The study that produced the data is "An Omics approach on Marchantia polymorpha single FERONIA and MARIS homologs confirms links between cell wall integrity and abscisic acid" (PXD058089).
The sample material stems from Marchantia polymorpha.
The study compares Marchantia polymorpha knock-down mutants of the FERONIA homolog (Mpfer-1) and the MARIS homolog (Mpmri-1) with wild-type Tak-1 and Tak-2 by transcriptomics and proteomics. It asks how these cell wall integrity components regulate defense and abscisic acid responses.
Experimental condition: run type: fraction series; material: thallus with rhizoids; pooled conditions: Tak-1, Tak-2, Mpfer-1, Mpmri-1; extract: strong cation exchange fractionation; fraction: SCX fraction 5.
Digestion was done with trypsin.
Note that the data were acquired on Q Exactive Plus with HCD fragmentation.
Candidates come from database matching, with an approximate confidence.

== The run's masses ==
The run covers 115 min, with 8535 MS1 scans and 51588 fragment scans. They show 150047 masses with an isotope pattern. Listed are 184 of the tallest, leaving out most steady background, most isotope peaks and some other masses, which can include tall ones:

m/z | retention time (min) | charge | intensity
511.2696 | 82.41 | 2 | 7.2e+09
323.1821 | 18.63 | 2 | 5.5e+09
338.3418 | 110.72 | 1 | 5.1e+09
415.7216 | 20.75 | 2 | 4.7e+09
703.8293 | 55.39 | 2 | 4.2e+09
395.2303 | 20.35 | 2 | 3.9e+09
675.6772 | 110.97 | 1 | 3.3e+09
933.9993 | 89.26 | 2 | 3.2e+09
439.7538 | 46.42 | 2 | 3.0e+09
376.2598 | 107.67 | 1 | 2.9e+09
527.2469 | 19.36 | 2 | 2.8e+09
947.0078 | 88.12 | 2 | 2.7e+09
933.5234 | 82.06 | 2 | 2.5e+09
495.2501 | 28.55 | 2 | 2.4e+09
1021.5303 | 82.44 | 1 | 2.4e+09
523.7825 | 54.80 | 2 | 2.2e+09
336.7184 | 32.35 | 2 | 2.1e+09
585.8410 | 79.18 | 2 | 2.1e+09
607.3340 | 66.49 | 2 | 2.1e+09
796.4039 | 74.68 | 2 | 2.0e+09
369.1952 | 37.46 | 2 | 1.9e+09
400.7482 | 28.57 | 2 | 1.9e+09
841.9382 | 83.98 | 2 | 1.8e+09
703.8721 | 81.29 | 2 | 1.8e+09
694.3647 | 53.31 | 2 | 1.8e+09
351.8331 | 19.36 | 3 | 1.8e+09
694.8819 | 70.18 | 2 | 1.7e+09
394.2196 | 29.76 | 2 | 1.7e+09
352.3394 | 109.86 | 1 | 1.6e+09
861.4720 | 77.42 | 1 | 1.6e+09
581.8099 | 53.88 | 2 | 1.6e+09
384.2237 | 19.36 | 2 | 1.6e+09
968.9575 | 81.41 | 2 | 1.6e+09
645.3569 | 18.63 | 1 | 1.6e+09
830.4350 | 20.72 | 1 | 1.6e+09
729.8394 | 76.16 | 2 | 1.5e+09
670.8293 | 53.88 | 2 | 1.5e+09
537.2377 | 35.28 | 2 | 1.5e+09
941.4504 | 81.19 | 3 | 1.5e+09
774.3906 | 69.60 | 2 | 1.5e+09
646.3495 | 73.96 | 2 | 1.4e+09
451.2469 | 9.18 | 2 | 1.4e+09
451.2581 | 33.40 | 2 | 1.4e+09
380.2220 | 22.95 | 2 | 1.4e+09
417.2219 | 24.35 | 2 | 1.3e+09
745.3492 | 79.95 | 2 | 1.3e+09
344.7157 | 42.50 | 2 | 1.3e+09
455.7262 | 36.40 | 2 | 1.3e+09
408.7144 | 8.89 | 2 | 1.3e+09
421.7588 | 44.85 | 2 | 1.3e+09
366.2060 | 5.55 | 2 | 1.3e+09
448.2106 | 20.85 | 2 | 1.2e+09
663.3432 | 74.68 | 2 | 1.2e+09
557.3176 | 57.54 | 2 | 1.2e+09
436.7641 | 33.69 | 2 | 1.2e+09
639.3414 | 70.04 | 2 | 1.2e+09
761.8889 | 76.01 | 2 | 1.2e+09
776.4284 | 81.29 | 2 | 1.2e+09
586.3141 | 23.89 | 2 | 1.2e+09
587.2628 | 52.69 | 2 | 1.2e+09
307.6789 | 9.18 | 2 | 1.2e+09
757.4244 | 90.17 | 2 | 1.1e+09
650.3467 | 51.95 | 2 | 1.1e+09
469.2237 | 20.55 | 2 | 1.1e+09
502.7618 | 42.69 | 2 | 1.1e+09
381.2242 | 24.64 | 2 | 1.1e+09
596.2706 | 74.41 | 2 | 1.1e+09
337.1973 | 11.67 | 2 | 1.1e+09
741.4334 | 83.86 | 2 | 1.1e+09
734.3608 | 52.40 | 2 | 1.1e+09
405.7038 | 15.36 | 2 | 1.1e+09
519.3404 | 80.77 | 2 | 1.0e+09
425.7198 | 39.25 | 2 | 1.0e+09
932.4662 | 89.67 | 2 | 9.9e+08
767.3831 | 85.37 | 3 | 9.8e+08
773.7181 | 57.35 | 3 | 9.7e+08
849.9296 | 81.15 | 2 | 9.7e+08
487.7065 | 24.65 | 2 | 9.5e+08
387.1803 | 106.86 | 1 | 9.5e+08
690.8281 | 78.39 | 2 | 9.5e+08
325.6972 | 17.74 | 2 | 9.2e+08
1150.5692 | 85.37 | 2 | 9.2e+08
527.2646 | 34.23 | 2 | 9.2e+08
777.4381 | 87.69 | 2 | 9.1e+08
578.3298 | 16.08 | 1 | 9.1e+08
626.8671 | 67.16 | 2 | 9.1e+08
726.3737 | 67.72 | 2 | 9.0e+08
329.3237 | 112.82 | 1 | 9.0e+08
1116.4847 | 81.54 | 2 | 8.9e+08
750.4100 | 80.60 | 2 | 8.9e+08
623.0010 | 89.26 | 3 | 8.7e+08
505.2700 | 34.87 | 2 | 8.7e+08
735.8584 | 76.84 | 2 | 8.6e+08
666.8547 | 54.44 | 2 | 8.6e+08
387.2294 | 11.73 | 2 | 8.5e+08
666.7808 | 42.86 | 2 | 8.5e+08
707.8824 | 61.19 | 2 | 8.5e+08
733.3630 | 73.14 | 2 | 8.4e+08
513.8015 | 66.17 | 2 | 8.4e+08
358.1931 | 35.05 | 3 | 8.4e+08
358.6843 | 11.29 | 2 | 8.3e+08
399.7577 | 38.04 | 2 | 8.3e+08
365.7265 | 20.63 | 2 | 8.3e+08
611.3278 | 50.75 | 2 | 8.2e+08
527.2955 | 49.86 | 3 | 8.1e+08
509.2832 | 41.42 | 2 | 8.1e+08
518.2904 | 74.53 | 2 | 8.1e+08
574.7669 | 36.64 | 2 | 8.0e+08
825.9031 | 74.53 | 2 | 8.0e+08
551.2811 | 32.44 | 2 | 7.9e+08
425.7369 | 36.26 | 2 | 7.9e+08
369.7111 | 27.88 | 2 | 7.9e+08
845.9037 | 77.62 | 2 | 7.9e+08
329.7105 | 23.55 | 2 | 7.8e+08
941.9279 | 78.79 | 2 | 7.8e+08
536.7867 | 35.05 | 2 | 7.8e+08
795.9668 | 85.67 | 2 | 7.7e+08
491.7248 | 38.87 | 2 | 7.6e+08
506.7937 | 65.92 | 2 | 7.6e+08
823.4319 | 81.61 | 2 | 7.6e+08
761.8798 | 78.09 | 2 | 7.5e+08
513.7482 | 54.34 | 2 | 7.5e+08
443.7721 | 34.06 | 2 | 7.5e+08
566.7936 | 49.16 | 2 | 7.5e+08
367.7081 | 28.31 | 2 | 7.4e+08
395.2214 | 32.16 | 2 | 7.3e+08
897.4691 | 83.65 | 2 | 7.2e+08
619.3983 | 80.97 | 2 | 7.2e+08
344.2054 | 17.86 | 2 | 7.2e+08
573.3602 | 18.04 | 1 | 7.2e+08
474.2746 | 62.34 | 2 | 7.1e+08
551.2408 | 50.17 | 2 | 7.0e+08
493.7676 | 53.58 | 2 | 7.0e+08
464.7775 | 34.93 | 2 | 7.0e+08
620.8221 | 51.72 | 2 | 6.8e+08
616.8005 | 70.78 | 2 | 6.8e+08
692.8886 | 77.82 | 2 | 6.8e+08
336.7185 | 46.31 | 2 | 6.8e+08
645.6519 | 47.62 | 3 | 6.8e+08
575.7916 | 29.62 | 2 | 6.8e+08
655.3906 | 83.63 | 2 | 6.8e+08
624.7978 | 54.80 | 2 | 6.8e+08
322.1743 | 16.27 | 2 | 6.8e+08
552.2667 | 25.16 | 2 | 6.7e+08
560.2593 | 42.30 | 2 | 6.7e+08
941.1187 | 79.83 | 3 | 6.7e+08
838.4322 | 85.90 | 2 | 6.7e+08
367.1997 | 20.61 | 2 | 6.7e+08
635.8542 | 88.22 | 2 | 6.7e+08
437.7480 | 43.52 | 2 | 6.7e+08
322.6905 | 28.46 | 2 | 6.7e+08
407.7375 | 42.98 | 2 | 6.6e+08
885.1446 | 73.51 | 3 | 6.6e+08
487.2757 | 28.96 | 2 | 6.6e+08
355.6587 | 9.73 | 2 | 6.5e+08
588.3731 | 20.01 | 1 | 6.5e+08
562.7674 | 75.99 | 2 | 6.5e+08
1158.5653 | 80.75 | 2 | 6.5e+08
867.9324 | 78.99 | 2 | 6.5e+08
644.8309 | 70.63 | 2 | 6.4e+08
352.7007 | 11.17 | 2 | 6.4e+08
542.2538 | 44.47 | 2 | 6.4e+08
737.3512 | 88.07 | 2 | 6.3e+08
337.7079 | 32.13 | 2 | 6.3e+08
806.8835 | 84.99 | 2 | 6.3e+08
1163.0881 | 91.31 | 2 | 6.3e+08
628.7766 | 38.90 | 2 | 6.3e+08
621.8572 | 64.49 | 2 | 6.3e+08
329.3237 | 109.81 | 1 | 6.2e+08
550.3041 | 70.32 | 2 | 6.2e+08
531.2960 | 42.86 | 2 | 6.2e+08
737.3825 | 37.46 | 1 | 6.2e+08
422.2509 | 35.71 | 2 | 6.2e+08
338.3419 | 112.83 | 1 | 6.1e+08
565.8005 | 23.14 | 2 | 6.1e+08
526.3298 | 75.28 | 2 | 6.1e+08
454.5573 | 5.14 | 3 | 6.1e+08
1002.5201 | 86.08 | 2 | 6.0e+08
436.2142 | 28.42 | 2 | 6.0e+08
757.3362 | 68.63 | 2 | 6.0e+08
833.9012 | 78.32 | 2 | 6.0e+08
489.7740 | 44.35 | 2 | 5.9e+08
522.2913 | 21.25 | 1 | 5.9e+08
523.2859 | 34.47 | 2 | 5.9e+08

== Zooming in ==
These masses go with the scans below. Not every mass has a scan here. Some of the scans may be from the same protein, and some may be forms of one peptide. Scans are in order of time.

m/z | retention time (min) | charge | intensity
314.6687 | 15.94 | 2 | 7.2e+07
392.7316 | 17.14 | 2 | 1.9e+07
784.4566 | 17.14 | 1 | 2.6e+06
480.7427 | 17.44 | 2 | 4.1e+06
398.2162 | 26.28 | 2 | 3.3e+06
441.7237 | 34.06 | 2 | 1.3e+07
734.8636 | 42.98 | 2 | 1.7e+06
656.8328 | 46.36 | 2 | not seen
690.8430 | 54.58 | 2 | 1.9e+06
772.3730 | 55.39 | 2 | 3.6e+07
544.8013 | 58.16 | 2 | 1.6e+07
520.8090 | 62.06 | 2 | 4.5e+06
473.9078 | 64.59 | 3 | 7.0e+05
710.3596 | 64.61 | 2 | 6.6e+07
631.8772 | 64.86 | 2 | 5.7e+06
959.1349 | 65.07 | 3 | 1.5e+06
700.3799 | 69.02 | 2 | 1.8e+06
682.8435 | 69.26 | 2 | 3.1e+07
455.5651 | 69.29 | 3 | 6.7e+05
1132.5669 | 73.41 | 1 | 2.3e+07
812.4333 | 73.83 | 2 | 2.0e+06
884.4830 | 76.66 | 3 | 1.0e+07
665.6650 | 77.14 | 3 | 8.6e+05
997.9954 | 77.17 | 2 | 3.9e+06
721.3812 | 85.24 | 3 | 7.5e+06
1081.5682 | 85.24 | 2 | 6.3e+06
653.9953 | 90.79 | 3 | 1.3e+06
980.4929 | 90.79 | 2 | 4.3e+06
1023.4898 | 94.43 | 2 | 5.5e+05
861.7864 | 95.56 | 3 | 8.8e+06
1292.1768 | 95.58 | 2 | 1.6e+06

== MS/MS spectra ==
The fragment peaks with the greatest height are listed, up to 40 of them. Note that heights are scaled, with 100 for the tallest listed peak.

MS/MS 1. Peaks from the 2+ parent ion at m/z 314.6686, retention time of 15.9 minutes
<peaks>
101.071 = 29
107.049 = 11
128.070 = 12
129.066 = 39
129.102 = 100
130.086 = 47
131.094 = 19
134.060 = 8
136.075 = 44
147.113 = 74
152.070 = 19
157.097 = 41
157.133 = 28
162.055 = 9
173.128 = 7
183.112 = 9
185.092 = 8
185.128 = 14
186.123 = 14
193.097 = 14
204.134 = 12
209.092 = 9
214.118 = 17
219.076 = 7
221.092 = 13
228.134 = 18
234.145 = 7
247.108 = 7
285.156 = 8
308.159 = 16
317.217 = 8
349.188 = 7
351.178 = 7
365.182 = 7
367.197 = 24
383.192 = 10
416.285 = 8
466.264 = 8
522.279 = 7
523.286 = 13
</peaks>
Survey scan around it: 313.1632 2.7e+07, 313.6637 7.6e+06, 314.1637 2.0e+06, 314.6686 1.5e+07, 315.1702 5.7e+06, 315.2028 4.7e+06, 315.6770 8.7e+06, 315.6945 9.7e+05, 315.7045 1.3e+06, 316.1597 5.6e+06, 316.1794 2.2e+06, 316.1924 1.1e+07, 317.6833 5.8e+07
Leading candidate: unassigned

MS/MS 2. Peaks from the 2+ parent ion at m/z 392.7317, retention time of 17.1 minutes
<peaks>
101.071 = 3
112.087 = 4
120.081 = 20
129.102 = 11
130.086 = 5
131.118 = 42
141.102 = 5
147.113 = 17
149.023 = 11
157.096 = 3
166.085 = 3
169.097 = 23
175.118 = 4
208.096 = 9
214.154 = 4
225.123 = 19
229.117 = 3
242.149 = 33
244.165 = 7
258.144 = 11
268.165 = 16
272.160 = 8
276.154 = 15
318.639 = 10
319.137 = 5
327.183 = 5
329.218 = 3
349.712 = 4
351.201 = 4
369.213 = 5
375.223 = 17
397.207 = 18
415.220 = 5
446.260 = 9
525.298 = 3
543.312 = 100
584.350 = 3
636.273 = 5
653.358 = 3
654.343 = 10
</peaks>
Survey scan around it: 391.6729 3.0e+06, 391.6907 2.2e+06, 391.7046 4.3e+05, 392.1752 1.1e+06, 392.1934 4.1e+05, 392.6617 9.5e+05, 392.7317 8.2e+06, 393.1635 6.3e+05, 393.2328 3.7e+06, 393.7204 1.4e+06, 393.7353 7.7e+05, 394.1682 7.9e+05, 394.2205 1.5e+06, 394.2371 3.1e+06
Leading candidate: IQPAVEK
Match probability: 90%
Protein: GIY-YIG domain-containing protein (AXG93_4295s1590, A0A176WC33)
Peak identities: 543.31 y(5) | 242.15 b(2) | 169.10 int PA | 225.12 b(2)-NH3 | 397.21 int PAVE | 147.11 y(1) | 375.22 y(3) | 268.17 int PAV | 276.15 y(2) | 258.14 y(2)-H2O | 129.10 y(1)-H2O | 654.34 y(6)-NH3 | 446.26 y(4) | 272.16 y(5)(2+) | 130.09 y(1)-NH3 | 327.18 y(6)-H2O(2+) | 141.10 int PA-CO | 214.15 a(2) | 525.30 y(5)-H2O | 229.12 int VE | 101.07 immonium Q | 653.36 y(6)-H2O

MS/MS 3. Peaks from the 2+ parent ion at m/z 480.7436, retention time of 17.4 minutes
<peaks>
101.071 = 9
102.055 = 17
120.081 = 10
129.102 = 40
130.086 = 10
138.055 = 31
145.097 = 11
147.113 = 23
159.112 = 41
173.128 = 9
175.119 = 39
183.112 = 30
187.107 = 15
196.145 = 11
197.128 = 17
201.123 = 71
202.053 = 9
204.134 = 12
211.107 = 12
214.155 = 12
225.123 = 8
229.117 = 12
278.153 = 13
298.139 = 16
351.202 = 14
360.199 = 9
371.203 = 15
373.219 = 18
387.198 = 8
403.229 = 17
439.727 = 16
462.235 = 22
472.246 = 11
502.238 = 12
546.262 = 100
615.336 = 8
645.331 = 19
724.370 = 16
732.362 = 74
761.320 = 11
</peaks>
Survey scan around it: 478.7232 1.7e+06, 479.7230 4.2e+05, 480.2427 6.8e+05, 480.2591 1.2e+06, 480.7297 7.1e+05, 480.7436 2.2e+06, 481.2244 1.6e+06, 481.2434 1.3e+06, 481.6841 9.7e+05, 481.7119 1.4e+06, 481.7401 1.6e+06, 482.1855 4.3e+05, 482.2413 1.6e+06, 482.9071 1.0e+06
Leading candidate: EVSVGENAR
Match probability: 90%
Protein: EF-hand domain-containing protein (AXG93_4472s1070, A0A176VIE8)
Peak identities: 546.26 y(5) | 732.36 y(7) | 201.12 a(2) | 159.11 int VS-CO | 175.12 y(1) | 645.33 y(6) | 102.06 a(1) | 298.14 b(3)-H2O | 187.11 int VS | 229.12 b(2) | 211.11 b(2)-H2O | 360.20 y(3)

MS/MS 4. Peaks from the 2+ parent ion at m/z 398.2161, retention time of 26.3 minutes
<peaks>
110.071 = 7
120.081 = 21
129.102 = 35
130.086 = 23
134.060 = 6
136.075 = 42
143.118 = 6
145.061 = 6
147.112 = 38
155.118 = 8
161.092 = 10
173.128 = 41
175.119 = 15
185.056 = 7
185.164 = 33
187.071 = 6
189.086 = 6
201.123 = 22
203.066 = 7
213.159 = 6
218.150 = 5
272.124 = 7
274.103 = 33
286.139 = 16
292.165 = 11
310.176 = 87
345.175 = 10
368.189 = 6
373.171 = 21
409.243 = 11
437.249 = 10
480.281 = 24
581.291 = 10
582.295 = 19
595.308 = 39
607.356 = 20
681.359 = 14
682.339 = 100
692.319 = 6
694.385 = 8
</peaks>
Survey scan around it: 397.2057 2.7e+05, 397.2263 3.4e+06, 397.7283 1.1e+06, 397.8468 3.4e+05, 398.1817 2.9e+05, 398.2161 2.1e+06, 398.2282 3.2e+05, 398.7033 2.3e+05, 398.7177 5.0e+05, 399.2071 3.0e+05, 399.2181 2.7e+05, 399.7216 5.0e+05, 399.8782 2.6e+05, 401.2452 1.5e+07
Leading candidate: ISDGLYK
Match probability: 99%
Protein: Cytochrome b5 heme-binding domain-containing protein (AXG93_1544s1190, A0A176VRQ4)
Peak identities: 682.34 y(6) | 310.18 y(2) | 136.08 immonium Y | 173.13 a(2) | 595.31 y(5) | 147.11 y(1) | 129.10 y(1)-H2O | 480.28 y(4) | 130.09 y(1)-NH3 | 201.12 b(2) | 373.17 b(4) | 286.14 int DGL | 292.17 y(2)-H2O | 345.18 a(4) | 203.07 int SD | 185.06 int SD-H2O

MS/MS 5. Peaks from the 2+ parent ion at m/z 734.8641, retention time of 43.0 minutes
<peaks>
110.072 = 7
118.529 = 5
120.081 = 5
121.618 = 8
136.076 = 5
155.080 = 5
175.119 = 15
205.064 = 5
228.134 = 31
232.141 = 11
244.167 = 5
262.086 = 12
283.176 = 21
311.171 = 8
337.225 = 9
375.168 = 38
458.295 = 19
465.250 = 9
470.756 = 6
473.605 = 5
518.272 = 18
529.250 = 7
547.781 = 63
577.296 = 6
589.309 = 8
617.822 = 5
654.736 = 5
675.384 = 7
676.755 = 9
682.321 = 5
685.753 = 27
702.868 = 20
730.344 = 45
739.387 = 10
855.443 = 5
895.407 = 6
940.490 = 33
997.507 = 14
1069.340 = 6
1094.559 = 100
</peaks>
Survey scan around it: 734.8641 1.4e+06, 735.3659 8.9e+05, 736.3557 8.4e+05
Leading candidate: IGGM(ox)PGPLPDSQQR
Match probability: 99%
Protein: Fe2OG dioxygenase domain-containing protein (Mp_1g16590, A0AAF6AQW4)
Peak identities: 1094.56 y(10) | 547.78 y(10)(2+) | 730.34 y(6) | 375.17 b(4) | 940.49 y(8) | 228.13 b(3) | 702.87 parent-CH4SO(2+) | 518.27 y(4) | 175.12 y(1) | 997.51 y(9) | 262.09 int GGM(ox) | 739.39 b(8) | 311.17 b(4)-CH4SO | 529.25 b(6) | 675.38 b(8)-CH4SO | 577.30 int PGPLPD | 155.08 int PG | 205.06 int GM(ox)

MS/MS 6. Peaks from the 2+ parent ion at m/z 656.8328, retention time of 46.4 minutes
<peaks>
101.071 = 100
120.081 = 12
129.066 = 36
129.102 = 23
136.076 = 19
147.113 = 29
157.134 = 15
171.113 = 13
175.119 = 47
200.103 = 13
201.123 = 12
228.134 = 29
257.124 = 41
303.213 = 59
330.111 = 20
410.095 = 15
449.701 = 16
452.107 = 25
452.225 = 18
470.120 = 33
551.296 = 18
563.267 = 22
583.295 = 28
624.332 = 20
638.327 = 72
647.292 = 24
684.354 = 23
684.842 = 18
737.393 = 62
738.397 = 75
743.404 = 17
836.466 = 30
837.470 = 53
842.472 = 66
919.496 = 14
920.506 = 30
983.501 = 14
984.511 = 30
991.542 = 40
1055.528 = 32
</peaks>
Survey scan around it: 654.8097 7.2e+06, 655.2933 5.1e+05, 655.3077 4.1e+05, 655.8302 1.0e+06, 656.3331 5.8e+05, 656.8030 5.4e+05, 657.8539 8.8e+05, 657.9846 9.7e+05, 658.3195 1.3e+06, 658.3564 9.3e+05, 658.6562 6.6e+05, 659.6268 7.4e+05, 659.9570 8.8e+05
Leading candidate: GAQAM(ox)VVSVNYR isolated at M+2
Match probability: 99%
Protein: Alpha/beta hydrolase fold-3 domain-containing protein (AXG93_4085s1240, A0A176WK40)
Peak identities: 101.07 a(2) | 738.40 y(6) isotope | 638.33 y(5) | 737.39 y(6) | 837.47 y(7) isotope | 175.12 y(1) | 257.12 b(3) | 129.07 b(2) | 920.51 y(8)-CH4SO isotope | 836.47 y(7) | 984.51 y(8) isotope | 583.30 y(10)-NH3(2+) | 136.08 immonium Y | 551.30 y(4) | 452.23 y(3) | 919.50 y(8)-CH4SO | 983.50 y(8)

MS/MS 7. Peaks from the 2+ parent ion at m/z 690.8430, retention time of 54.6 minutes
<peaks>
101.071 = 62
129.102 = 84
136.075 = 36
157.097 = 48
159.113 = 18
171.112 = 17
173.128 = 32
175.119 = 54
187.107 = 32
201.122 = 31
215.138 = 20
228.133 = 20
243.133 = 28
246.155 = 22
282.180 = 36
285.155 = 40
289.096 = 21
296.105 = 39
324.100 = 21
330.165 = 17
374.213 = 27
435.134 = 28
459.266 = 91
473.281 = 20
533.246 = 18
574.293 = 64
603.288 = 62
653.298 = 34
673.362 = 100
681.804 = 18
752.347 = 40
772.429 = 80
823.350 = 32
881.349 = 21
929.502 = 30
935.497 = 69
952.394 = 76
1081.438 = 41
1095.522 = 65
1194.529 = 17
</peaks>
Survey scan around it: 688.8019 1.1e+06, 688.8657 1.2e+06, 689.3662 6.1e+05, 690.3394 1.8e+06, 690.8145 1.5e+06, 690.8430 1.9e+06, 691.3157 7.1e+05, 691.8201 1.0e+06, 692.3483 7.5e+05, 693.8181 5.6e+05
Leading candidate: GVQC(cam)YVVDGVQR isolated at M+1
Match probability: 99%
Protein: Leucine-rich repeat-containing N-terminal plant-type domain-containing protein (AXG93_154s1970, A0A176VK54)
Peak identities: 673.36 y(6) | 459.27 y(4) | 129.10 a(2) | 772.43 y(7) | 935.50 y(8) | 1095.52 y(9) | 574.29 y(5) | 603.29 y(10)-H2O(2+) | 101.07 immonium Q | 175.12 y(1) | 157.10 b(2) | 285.16 b(3) | 296.11 int C(cam)Y-CO | 136.08 immonium Y | 324.10 int C(cam)Y | 289.10 int QC(cam) | 228.13 int VQ

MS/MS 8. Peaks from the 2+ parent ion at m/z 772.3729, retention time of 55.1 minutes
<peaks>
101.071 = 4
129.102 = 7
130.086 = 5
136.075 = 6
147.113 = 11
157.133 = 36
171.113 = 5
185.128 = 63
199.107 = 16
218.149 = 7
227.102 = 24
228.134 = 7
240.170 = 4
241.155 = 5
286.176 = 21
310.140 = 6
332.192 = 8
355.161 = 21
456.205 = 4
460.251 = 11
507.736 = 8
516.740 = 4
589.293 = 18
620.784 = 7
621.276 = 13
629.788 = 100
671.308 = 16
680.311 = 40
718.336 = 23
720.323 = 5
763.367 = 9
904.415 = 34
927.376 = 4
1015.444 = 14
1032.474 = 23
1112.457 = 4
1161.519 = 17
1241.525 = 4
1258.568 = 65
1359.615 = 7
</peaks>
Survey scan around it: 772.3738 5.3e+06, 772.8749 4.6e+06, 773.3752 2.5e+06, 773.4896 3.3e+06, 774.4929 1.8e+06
Leading candidate: ALTPEQWEEQNAK
Match probability: 99%
Protein: BolA-like protein (AXG93_146s1190, A0A176W7S2)
Peak identities: 629.79 y(10)(2+) | 1258.57 y(10) | 185.13 b(2) | 680.31 y(11)(2+) | 157.13 a(2) | 904.42 y(7) | 227.10 int PE | 1032.47 y(8) | 718.34 y(6) | 286.18 b(3) | 355.16 int PEQ | 589.29 y(5) | 1161.52 y(9) | 671.31 y(11)-H2O(2+) | 199.11 int TP | 1015.44 y(8)-NH3 | 621.28 y(10)-NH3(2+) | 460.25 y(4) | 147.11 y(1) | 763.37 parent-H2O(2+) | 332.19 y(3) | 507.74 y(8)-H2O(2+) | 218.15 y(2) | 129.10 y(1)-H2O | 1359.62 y(11) | 620.78 y(10)-H2O(2+) | 130.09 y(1)-NH3 | 171.11 int TP-CO | 516.74 y(8)(2+) | 456.21 int TPEQ | 101.07 immonium Q

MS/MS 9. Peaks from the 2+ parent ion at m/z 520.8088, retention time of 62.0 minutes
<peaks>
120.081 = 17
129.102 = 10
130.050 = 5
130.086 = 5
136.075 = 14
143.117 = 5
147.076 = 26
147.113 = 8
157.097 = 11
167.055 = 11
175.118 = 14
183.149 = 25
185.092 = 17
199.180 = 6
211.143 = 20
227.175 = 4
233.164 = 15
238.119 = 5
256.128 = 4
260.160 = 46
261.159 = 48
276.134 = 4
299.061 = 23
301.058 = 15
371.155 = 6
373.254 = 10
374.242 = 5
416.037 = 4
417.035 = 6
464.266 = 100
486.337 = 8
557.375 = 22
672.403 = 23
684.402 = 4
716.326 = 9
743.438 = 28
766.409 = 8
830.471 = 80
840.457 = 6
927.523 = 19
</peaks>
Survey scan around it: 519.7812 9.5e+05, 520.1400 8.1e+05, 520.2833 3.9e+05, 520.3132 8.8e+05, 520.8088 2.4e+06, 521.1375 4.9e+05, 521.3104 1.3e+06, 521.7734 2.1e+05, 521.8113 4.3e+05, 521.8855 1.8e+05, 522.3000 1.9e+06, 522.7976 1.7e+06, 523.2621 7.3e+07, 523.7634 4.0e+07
Leading candidate: LPSADAIVVR
Match probability: 99%
Protein: Saccharopine dehydrogenase NADP binding domain-containing protein (AXG93_3911s1550, A0A176W4K9)
Peak identities: 464.27 y(9)(2+) | 830.47 y(8) | 743.44 y(7) | 183.15 a(2) | 672.40 y(6) | 557.38 y(5) | 211.14 b(2) | 927.52 y(9) | 185.09 int PS | 175.12 y(1) | 157.10 int PS-CO | 373.25 y(3) | 486.34 y(4) | 371.16 int PSAD | 238.12 int PSA-H2O | 256.13 int PSA

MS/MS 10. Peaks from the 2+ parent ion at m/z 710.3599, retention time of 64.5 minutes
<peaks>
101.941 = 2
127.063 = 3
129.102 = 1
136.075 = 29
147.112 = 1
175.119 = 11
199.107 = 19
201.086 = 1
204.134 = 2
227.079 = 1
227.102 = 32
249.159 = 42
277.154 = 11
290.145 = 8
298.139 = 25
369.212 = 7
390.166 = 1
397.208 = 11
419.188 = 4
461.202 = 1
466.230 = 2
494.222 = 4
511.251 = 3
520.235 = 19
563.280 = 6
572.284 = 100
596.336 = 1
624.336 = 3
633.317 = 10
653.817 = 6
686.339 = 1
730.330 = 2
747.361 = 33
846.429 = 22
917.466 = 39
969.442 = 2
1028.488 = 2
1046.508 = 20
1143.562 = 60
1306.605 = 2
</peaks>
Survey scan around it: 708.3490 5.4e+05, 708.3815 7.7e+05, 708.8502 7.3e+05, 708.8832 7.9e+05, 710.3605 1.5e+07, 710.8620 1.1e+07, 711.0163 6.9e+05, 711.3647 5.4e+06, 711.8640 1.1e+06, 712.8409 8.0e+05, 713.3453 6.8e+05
Leading candidate: IYPEAVNITEDR
Match probability: 99%
Protein: GIY-YIG domain-containing protein (AXG93_4295s1590, A0A176WC33)
Peak identities: 572.28 y(10)(2+) | 1143.56 y(10) | 249.16 a(2) | 917.47 y(8) | 747.36 y(6) | 227.10 int PE | 136.08 immonium Y | 298.14 int PEA | 846.43 y(7) | 1046.51 y(9) | 520.24 y(4) | 199.11 int PE-CO | 175.12 y(1) | 397.21 int PEAV | 277.15 b(2) | 633.32 y(5) | 290.15 y(2) | 653.82 y(11)(2+) | 563.28 y(10)-H2O(2+) | 419.19 y(3) | 511.25 int PEAVN | 624.34 int PEAVNI | 730.33 y(6)-NH3 | 461.20 int YPEA | 390.17 int YPE | 201.09 int EA

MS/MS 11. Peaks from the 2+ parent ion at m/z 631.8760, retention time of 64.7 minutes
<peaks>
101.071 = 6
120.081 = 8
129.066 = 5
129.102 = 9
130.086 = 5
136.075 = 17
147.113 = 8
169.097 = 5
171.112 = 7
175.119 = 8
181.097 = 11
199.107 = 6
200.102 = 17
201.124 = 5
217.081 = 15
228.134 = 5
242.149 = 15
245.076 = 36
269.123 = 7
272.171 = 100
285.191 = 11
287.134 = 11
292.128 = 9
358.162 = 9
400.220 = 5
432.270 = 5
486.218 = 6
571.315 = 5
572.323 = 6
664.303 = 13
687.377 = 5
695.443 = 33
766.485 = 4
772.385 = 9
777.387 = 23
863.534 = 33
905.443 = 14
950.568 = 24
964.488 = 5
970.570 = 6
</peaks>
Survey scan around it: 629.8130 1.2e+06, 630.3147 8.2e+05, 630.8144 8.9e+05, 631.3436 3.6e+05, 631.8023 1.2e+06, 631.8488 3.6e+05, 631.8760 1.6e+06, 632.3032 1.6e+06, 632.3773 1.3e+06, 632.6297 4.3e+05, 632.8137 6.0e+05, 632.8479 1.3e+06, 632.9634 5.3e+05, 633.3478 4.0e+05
Leading candidate: AGAISPAPPILQK
Match probability: 99%
Protein: Fe2OG dioxygenase domain-containing protein (Mp_1g16590, A0AAF6AQW4)
Peak identities: 695.44 y(6) | 863.53 y(8) | 950.57 y(9) | 200.10 b(3) | 242.15 int GAI | 129.10 y(1)-H2O | 147.11 y(1) | 101.07 a(2) | 970.57 b(11)-H2O | 432.27 y(8)(2+) | 400.22 b(5) | 129.07 b(2) | 130.09 y(1)-NH3 | 766.49 y(7)
Probable co-eluting peptide: DELQLNYDPR, charge 2, m/z 631.80; its peaks: 175.12 y(1) | 245.08 b(2) | 272.17 y(2) | 358.16 b(3) | 486.22 b(4) | 664.30 y(5) | 777.39 y(6) | 905.44 y(7)

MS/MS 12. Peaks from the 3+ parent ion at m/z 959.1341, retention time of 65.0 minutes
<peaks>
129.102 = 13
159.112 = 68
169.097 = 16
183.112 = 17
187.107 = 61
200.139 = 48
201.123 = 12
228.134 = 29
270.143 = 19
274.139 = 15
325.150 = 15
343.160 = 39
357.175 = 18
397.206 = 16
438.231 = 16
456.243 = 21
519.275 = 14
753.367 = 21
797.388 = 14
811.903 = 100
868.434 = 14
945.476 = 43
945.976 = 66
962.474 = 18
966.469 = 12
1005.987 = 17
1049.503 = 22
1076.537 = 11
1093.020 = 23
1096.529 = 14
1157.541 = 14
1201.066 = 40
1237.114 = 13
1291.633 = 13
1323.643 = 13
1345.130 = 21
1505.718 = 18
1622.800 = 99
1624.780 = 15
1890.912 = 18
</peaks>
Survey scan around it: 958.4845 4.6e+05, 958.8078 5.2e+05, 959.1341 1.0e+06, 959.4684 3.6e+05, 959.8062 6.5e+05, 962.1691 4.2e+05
Leading candidate: SVSSLSESSSTSIPAYSQTTQNIKEDK isolated at M+1
Match probability: 99%
Protein: Fe2OG dioxygenase domain-containing protein (Mp_1g16590, A0AAF6AQW4)
Peak identities: 811.90 y(14)(2+) | 1622.80 y(14) | 159.11 a(2) | 187.11 b(2) | 1201.07 y(22)(2+) | 343.16 b(4)-H2O | 1093.02 y(20)(2+) | 1049.50 y(19)(2+) | 456.24 b(5)-H2O | 962.47 y(17)(2+) | 1005.99 y(18)(2+) | 169.10 b(2)-H2O | 274.14 b(3) | 519.28 y(4) | 1157.54 y(21)(2+) | 868.43 y(15)(2+) | 1291.63 y(11) | 129.10 y(1)-H2O | 1076.54 y(9)

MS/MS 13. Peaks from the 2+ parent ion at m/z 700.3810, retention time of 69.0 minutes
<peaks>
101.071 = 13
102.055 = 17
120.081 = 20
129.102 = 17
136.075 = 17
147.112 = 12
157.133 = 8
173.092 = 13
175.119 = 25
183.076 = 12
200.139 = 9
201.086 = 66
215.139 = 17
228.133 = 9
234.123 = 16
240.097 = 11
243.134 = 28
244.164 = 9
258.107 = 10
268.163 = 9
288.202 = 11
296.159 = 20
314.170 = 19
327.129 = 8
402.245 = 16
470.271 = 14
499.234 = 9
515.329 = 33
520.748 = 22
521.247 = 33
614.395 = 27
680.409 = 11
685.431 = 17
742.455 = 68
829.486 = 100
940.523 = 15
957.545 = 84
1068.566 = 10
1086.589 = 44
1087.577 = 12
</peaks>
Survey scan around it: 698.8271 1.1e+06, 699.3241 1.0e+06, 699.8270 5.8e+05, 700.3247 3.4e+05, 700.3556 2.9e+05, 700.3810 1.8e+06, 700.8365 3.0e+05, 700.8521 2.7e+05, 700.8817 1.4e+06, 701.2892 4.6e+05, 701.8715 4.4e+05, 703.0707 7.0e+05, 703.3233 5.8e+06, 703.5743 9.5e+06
Leading candidate: EALEQSGAVLNIR
Match probability: 99%
Protein: Histidine kinase/HSP90-like ATPase domain-containing protein (Mp_7g02210, A0AAF6BVB4)
Peak identities: 829.49 y(8) | 957.55 y(9) | 742.46 y(7) | 201.09 b(2) | 1086.59 y(10) | 515.33 y(4) | 243.13 int LE | 614.40 y(5) | 175.12 y(1) | 296.16 b(3)-H2O | 314.17 b(3) | 102.06 a(1) | 215.14 int LE-CO | 685.43 y(6) | 402.25 y(3) | 940.52 y(9)-NH3 | 470.27 y(9)-H2O(2+) | 173.09 a(2) | 101.07 immonium Q | 183.08 b(2)-H2O | 240.10 int EQ-H2O | 288.20 y(2) | 258.11 int EQ | 228.13 int LN | 200.14 int LN-CO

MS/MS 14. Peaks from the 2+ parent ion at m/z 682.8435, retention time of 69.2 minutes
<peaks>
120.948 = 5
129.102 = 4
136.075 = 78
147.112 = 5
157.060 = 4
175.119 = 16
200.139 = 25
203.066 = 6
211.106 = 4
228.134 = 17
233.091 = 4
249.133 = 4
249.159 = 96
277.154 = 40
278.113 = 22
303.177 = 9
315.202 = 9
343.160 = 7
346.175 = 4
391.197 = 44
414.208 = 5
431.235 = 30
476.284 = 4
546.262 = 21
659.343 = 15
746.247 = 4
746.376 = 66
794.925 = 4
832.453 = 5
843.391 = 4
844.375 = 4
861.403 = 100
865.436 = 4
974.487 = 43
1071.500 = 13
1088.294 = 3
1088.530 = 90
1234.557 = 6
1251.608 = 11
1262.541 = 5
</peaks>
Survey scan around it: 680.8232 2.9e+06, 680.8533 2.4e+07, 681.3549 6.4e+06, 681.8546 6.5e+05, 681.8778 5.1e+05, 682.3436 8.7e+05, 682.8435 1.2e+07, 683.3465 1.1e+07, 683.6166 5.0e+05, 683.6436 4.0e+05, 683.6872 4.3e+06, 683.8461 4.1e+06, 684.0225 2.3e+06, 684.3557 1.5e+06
Leading candidate: LYNLDSLDQQR
Match probability: 99%
Protein: GIY-YIG domain-containing protein (AXG93_4295s1590, A0A176WC33)
Peak identities: 861.40 y(7) | 249.16 a(2) | 1088.53 y(9) | 136.08 immonium Y | 746.38 y(6) | 391.20 b(3) | 974.49 y(8) | 277.15 b(2) | 431.24 y(3) | 200.14 int NL-CO | 278.11 int YN | 546.26 y(4) | 228.13 int NL | 175.12 y(1) | 659.34 y(5) | 1071.50 y(9)-NH3 | 303.18 y(2) | 343.16 int NLD | 1234.56 y(10)-NH3 | 203.07 int DS | 414.21 y(3)-NH3 | 844.38 y(7)-NH3 | 843.39 y(7)-H2O

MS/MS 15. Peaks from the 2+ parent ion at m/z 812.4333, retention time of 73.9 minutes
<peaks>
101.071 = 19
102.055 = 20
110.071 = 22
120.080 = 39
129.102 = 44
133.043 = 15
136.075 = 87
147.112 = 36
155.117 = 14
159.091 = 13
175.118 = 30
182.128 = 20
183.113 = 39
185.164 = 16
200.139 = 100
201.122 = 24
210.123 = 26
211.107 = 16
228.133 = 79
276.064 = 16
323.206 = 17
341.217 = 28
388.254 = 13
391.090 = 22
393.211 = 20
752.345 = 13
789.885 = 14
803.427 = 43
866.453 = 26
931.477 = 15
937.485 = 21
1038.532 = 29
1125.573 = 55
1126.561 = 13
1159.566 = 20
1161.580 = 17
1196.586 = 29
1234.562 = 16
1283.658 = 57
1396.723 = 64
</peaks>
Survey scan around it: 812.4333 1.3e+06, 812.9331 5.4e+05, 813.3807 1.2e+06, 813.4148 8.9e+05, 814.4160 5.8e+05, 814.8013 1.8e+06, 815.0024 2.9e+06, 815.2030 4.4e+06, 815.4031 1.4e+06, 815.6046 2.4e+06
Leading candidate: QVISASTATFTELQK
Match probability: 99%
Protein: Uncharacterized protein (AXG93_464s1000, A0A176WQG5)
Peak identities: 200.14 a(2) | 228.13 b(2) | 1396.72 y(13) | 1125.57 y(10) | 129.10 y(1)-H2O | 803.43 parent-H2O(2+) | 120.08 immonium F | 183.11 int IS-H2O | 147.11 y(1) | 1038.53 y(9) | 341.22 b(3) | 866.45 y(7) | 210.12 b(2)-H2O | 201.12 int IS | 937.49 y(8) | 102.06 immonium E | 101.07 a(1) | 323.21 b(3)-H2O | 211.11 b(2)-NH3 | 388.25 y(3)

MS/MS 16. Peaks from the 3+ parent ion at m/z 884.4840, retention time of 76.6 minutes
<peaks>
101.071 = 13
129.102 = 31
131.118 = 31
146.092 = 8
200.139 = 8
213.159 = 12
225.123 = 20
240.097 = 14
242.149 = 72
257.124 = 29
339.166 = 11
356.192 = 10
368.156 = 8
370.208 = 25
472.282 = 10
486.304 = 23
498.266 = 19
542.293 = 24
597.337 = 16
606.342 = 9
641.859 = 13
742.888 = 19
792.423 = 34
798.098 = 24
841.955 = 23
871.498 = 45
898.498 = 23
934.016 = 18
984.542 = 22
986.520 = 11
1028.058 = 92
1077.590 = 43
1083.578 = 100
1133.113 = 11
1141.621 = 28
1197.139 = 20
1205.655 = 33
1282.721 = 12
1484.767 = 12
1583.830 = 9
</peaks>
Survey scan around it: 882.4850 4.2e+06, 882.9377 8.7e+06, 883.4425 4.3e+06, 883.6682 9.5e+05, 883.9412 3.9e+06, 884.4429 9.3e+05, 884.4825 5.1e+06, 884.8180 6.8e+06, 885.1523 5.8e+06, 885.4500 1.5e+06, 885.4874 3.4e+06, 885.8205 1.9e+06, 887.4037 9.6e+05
Leading candidate: not identified

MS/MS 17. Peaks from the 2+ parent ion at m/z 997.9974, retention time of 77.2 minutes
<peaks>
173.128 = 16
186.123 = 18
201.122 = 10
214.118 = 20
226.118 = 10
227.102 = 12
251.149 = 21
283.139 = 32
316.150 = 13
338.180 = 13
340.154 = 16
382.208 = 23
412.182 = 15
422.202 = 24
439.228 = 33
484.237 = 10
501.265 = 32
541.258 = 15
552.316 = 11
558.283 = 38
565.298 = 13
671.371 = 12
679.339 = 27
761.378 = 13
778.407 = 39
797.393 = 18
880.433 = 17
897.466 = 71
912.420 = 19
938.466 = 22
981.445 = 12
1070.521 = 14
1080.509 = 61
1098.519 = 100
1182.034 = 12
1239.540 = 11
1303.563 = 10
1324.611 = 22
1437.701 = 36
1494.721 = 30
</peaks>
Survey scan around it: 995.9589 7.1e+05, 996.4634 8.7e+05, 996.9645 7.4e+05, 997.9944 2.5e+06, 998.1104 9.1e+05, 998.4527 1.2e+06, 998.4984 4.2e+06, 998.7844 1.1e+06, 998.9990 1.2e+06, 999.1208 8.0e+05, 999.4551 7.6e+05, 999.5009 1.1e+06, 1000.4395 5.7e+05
Leading candidate: IHSYGPAADSVPELGPANVT
Match probability: 90%
Protein: GIY-YIG domain-containing protein (AXG93_4295s1590, A0A176WC33)
Peak identities: 1098.52 b(11) | 897.47 y(9) | 1080.51 b(11)-H2O | 558.28 y(6) | 1437.70 b(14) | 283.14 int PAN | 501.27 y(5) | 1494.72 b(15) | 382.21 int PANV | 938.47 b(19)(2+) | 1324.61 b(13) | 251.15 b(2) | 214.12 int NV | 912.42 b(9) | 186.12 int NV-CO | 797.39 b(8) | 880.43 y(9)-NH3 | 541.26 y(6)-NH3 | 1070.52 a(11) | 338.18 b(3) | 316.15 y(3)-NH3 | 565.30 int PELGPA | 671.37 y(7) | 227.10 int PE | 981.45 b(10)-H2O | 226.12 int GPA | 201.12 y(2)-H2O | 484.24 y(5)-NH3

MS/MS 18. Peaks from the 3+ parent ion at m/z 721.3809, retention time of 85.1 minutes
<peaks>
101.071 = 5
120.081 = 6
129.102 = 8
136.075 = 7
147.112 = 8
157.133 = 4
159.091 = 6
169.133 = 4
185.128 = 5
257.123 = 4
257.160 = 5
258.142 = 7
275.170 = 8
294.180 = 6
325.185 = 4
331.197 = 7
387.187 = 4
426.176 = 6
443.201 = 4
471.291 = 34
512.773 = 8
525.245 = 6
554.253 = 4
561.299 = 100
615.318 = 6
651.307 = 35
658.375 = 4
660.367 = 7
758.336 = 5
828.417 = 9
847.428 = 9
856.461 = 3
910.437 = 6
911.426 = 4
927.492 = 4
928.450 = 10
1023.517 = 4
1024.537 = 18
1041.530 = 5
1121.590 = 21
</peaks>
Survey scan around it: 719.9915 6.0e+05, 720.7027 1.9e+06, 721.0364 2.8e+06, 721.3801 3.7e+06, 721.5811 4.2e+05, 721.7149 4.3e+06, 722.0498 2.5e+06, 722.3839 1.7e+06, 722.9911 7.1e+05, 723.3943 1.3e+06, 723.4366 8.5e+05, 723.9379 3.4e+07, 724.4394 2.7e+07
Leading candidate: QQWVSELGLPPVGNADPVQK
Match probability: 99%
Protein: GIY-YIG domain-containing protein (AXG93_4295s1590, A0A176WC33)
Peak identities: 561.30 y(11)(2+) | 471.29 y(4) | 1121.59 y(11) | 1024.54 y(10) | 928.45 b(8) | 828.42 y(8) | 147.11 y(1) | 129.10 y(1)-H2O | 512.77 y(10)(2+) | 275.17 y(2) | 258.14 y(2)-NH3 | 159.09 immonium W | 426.18 b(3)-NH3 | 910.44 b(8)-H2O | 525.25 b(4)-NH3 | 294.18 int PPV | 101.07 a(1) | 257.16 y(2)-H2O | 1041.53 b(9) | 257.12 b(2) | 554.25 int PVGNAD | 911.43 b(8)-NH3 | 325.19 int PVQ | 1023.52 b(9)-H2O | 443.20 b(3) | 387.19 int SELG | 927.49 y(9)

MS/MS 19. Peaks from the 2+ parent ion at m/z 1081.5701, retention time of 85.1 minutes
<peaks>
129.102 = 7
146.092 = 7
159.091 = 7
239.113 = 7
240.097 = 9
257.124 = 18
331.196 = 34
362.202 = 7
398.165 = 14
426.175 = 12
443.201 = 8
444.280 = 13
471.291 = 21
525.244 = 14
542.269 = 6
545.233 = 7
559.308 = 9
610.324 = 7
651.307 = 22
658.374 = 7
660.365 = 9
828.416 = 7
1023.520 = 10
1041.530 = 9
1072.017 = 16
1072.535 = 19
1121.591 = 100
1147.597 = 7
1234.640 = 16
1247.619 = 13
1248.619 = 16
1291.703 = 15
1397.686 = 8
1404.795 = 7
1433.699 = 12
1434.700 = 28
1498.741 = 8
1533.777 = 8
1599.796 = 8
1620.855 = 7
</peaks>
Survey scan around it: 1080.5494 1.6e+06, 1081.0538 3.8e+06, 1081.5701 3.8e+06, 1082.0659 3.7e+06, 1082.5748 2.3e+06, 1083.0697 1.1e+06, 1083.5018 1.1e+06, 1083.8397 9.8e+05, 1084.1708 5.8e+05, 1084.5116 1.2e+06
The same neutral mass as scan 18, in a different charge state and at about the same time. Shared peaks include scan 18's b(2), b(3), b(9), y(4), y(8) and y(11).
Leading candidate: QQWVSELGLPPVGNADPVQK
Match probability: 90%
Protein: GIY-YIG domain-containing protein (AXG93_4295s1590, A0A176WC33)
Peak identities: 1121.59 y(11) | 471.29 y(4) | 257.12 b(2) | 1291.70 y(13) | 525.24 b(4)-NH3 | 398.17 int NADP | 426.18 b(3)-NH3 | 1023.52 b(9)-H2O | 1041.53 b(9) | 240.10 b(2)-NH3 | 443.20 b(3) | 828.42 y(8) | 159.09 immonium W | 239.11 b(2)-H2O | 1620.86 y(16) | 1404.80 y(14) | 129.10 y(1)-H2O | 542.27 b(4)

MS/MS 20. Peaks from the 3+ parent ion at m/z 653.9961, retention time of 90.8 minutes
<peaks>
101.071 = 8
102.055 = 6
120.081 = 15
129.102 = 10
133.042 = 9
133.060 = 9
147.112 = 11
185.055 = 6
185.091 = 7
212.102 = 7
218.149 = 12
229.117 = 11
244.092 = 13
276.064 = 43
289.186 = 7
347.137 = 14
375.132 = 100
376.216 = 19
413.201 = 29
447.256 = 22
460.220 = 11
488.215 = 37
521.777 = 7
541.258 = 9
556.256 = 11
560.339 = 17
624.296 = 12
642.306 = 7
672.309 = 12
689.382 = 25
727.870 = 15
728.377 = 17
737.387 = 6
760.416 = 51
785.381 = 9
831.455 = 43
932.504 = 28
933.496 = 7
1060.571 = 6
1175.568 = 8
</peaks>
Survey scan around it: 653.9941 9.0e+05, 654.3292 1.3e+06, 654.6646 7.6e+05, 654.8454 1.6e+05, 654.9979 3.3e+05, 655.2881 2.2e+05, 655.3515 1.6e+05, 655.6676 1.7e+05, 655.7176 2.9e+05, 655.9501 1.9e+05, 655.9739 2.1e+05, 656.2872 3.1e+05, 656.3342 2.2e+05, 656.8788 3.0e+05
Leading candidate: C(cam)DVLPSLDQTAAEIASAAK
Match probability: 99%
Protein: GIY-YIG domain-containing protein (AXG93_4295s1590, A0A176WC33)
Peak identities: 375.13 b(3) | 760.42 y(8) | 276.06 b(2) | 831.46 y(9) | 488.22 b(4) | 413.20 int PSLD | 932.50 y(10) | 689.38 y(7) | 447.26 y(5) | 376.22 y(4) | 728.38 y(15)-NH3(2+) | 560.34 y(6) | 727.87 y(15)-H2O(2+) | 347.14 a(3) | 244.09 int DQ | 218.15 y(2) | 672.31 b(6) | 147.11 y(1) | 460.22 a(4) | 229.12 int LD | 129.10 y(1)-H2O | 785.38 b(7) | 133.04 a(1) | 541.26 int PSLDQ | 101.07 immonium Q | 289.19 y(3) | 642.31 int PSLDQT | 521.78 y(11)-H2O(2+) | 185.09 int PS | 1060.57 y(11) | 102.06 immonium E

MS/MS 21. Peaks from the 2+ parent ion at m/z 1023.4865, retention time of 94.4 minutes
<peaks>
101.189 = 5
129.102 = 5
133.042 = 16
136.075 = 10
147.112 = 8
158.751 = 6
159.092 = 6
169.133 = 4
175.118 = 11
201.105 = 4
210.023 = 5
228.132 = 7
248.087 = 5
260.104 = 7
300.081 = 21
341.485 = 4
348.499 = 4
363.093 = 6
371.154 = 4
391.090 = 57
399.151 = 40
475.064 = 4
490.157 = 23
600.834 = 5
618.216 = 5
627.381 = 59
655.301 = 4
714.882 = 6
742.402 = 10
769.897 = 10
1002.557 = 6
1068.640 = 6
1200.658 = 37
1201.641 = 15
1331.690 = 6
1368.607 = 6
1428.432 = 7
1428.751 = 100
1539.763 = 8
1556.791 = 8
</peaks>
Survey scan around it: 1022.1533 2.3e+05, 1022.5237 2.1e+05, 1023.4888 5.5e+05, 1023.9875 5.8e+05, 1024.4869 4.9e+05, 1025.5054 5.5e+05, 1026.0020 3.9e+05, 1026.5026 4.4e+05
Leading candidate: DDC(cam)VQPMPTFLDPIIER
Match probability: 99%
Protein: Fe2OG dioxygenase domain-containing protein (Mp_1g16590, A0AAF6AQW4)
Peak identities: 1428.75 y(12) | 627.38 y(5) | 391.09 b(3) | 1200.66 y(10) | 490.16 b(4) | 133.04 immonium C(cam) | 175.12 y(1) | 769.90 y(13)-H2O(2+) | 742.40 y(6) | 1539.76 y(13)-NH3 | 1556.79 y(13) | 228.13 int VQ | 260.10 int C(cam)V | 1002.56 y(8) | 1331.69 y(11) | 714.88 y(12)(2+) | 363.09 a(3) | 618.22 b(5) | 600.83 y(10)(2+)

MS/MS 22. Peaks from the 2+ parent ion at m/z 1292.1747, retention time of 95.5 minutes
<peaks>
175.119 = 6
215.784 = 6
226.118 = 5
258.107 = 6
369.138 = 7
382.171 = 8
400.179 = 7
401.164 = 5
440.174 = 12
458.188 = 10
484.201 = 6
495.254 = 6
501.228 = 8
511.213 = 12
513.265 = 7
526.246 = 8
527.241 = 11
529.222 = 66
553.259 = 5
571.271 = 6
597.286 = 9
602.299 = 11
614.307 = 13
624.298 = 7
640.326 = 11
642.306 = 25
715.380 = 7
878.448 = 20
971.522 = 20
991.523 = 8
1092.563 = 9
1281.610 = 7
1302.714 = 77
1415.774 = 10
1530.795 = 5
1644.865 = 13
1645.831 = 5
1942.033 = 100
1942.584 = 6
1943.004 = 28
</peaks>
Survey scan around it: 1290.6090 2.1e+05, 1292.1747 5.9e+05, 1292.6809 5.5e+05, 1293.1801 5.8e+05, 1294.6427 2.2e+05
Leading candidate: AAEEGAIPSLNDIPLTLYINQQGR
Match probability: 99%
Protein: GIY-YIG domain-containing protein (AXG93_4295s1590, A0A176WC33)
Peak identities: 1942.03 y(17) | 1302.71 y(11) | 529.22 b(6) | 642.31 b(7) | 971.52 y(17)(2+) | 878.45 y(7) | 1644.87 y(14) | 511.21 b(6)-H2O | 440.17 b(5)-H2O | 527.24 int PSLND | 640.33 int PSLNDI | 602.30 y(5) | 458.19 b(5) | 1415.77 y(12) | 1092.56 y(9) | 501.23 a(6) | 991.52 y(8) | 715.38 y(6) | 624.30 b(7)-H2O | 1281.61 b(13) | 175.12 y(1) | 258.11 int EGA | 401.16 b(4)

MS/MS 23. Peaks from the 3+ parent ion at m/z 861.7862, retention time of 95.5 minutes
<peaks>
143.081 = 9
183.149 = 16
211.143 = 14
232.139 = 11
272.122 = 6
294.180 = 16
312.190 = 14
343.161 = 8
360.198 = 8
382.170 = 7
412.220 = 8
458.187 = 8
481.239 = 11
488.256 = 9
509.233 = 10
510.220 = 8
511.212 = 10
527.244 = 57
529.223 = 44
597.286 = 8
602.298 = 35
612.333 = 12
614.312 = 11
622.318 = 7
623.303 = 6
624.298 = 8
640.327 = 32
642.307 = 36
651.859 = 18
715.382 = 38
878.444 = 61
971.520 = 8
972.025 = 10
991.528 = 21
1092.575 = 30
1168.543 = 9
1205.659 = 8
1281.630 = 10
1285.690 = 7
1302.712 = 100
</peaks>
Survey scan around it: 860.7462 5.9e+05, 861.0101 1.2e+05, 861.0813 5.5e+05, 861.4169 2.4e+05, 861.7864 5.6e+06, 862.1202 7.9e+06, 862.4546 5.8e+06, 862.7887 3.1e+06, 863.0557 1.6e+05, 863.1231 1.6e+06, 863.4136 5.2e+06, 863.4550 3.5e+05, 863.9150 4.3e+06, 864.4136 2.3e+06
Same neutral mass as scan 22, in a different charge state and at about the same time. Recurring here: that scan's b(13), y(5), y(6), y(7), y(8), y(9), y(11) and y(17)(2+).
Leading candidate: AAEEGAIPSLNDIPLTLYINQQGR
Match probability: 99%
Protein: GIY-YIG domain-containing protein (AXG93_4295s1590, A0A176WC33)
Peak identities: 1302.71 y(11) | 878.44 y(7) | 527.24 int PSLND | 529.22 b(6) | 715.38 y(6) | 642.31 b(7) | 602.30 y(5) | 640.33 int PSLNDI | 1092.58 y(9) | 991.53 y(8) | 651.86 y(11)(2+) | 183.15 int IP-CO | 294.18 int PLT-H2O | 312.19 int PLT | 211.14 int IP | 614.31 a(7) | 232.14 y(2) | 972.03 y(17)(2+) isotope | 1281.63 b(13) | 511.21 b(6)-H2O | 143.08 b(2) | 1168.54 b(12) | 488.26 y(4) | 624.30 b(7)-H2O | 360.20 y(3) | 1205.66 y(10) | 412.22 int PSLN | 971.52 y(17)(2+) | 343.16 int LND | 458.19 b(5) | 1285.69 y(11)-NH3 | 272.12 b(3)

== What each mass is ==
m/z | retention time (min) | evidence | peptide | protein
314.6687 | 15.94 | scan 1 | not assigned | -
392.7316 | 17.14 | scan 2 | IQPAVEK | GIY-YIG domain-containing protein (A0A176WC33)
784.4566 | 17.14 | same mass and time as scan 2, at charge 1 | IQPAVEK | GIY-YIG domain-containing protein (A0A176WC33)
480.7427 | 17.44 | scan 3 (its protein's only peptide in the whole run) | EVSVGENAR | EF-hand domain-containing protein (A0A176VIE8) (rests on one peptide)
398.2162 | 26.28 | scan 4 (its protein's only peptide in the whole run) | ISDGLYK | Cytochrome b5 heme-binding domain-containing protein (A0A176VRQ4) (rests on one peptide)
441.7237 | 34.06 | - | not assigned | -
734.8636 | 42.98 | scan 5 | IGGM(ox)PGPLPDSQQR | Fe2OG dioxygenase domain-containing protein (A0AAF6AQW4)
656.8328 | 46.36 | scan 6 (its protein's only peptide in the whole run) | GAQAM(ox)VVSVNYR isolated at M+2 | Alpha/beta hydrolase fold-3 domain-containing protein (A0A176WK40) (rests on one peptide)
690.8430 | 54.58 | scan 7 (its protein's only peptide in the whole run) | GVQC(cam)YVVDGVQR isolated at M+1 | Leucine-rich repeat-containing N-terminal plant-type domain-containing protein (A0A176VK54) (rests on one peptide)
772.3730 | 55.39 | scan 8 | ALTPEQWEEQNAK | BolA-like protein (A0A176W7S2)
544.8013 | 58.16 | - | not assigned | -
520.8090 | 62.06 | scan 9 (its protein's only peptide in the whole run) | LPSADAIVVR | Saccharopine dehydrogenase NADP binding domain-containing protein (A0A176W4K9) (rests on one peptide)
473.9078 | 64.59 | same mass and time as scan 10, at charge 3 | IYPEAVNITEDR | GIY-YIG domain-containing protein (A0A176WC33)
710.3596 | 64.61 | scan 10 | IYPEAVNITEDR | GIY-YIG domain-containing protein (A0A176WC33)
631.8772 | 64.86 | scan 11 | AGAISPAPPILQK | Fe2OG dioxygenase domain-containing protein (A0AAF6AQW4)
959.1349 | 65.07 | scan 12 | SVSSLSESSSTSIPAYSQTTQNIKEDK isolated at M+1 | Fe2OG dioxygenase domain-containing protein (A0AAF6AQW4)
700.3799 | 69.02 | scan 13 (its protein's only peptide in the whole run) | EALEQSGAVLNIR | Histidine kinase/HSP90-like ATPase domain-containing protein (A0AAF6BVB4) (rests on one peptide)
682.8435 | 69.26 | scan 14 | LYNLDSLDQQR | GIY-YIG domain-containing protein (A0A176WC33)
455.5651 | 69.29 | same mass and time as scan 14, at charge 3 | LYNLDSLDQQR | GIY-YIG domain-containing protein (A0A176WC33)
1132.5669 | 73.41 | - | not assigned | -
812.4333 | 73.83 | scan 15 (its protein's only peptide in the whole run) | QVISASTATFTELQK | Uncharacterized protein (A0A176WQG5) (rests on one peptide)
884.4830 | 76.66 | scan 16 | not assigned | -
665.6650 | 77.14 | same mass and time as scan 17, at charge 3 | IHSYGPAADSVPELGPANVT | GIY-YIG domain-containing protein (A0A176WC33)
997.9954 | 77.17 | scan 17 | IHSYGPAADSVPELGPANVT | GIY-YIG domain-containing protein (A0A176WC33)
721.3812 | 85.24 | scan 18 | QQWVSELGLPPVGNADPVQK | GIY-YIG domain-containing protein (A0A176WC33)
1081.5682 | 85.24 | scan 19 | QQWVSELGLPPVGNADPVQK | GIY-YIG domain-containing protein (A0A176WC33)
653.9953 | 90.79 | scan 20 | C(cam)DVLPSLDQTAAEIASAAK | GIY-YIG domain-containing protein (A0A176WC33)
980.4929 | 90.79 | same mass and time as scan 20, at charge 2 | C(cam)DVLPSLDQTAAEIASAAK | GIY-YIG domain-containing protein (A0A176WC33)
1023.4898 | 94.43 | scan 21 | DDC(cam)VQPMPTFLDPIIER | Fe2OG dioxygenase domain-containing protein (A0AAF6AQW4)
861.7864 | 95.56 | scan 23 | AAEEGAIPSLNDIPLTLYINQQGR | GIY-YIG domain-containing protein (A0A176WC33)
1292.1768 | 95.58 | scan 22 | AAEEGAIPSLNDIPLTLYINQQGR | GIY-YIG domain-containing protein (A0A176WC33)

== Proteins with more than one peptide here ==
- Scans 2, 10, 14, 17, 18, 19, 20, 22 and 23: 7 peptides of GIY-YIG domain-containing protein (AXG93_4295s1590, A0A176WC33). These scans cover residues 81-111, 156-166, 172-191, 244-262, 322-333 and 395-414 of its 418 residues.
- Scans 5, 11, 12 and 21: 4 peptides of Fe2OG dioxygenase domain-containing protein (Mp_1g16590, A0AAF6AQW4). These scans cover residues 19-32, 234-260, 401-417 and 699-711 of its 832 residues.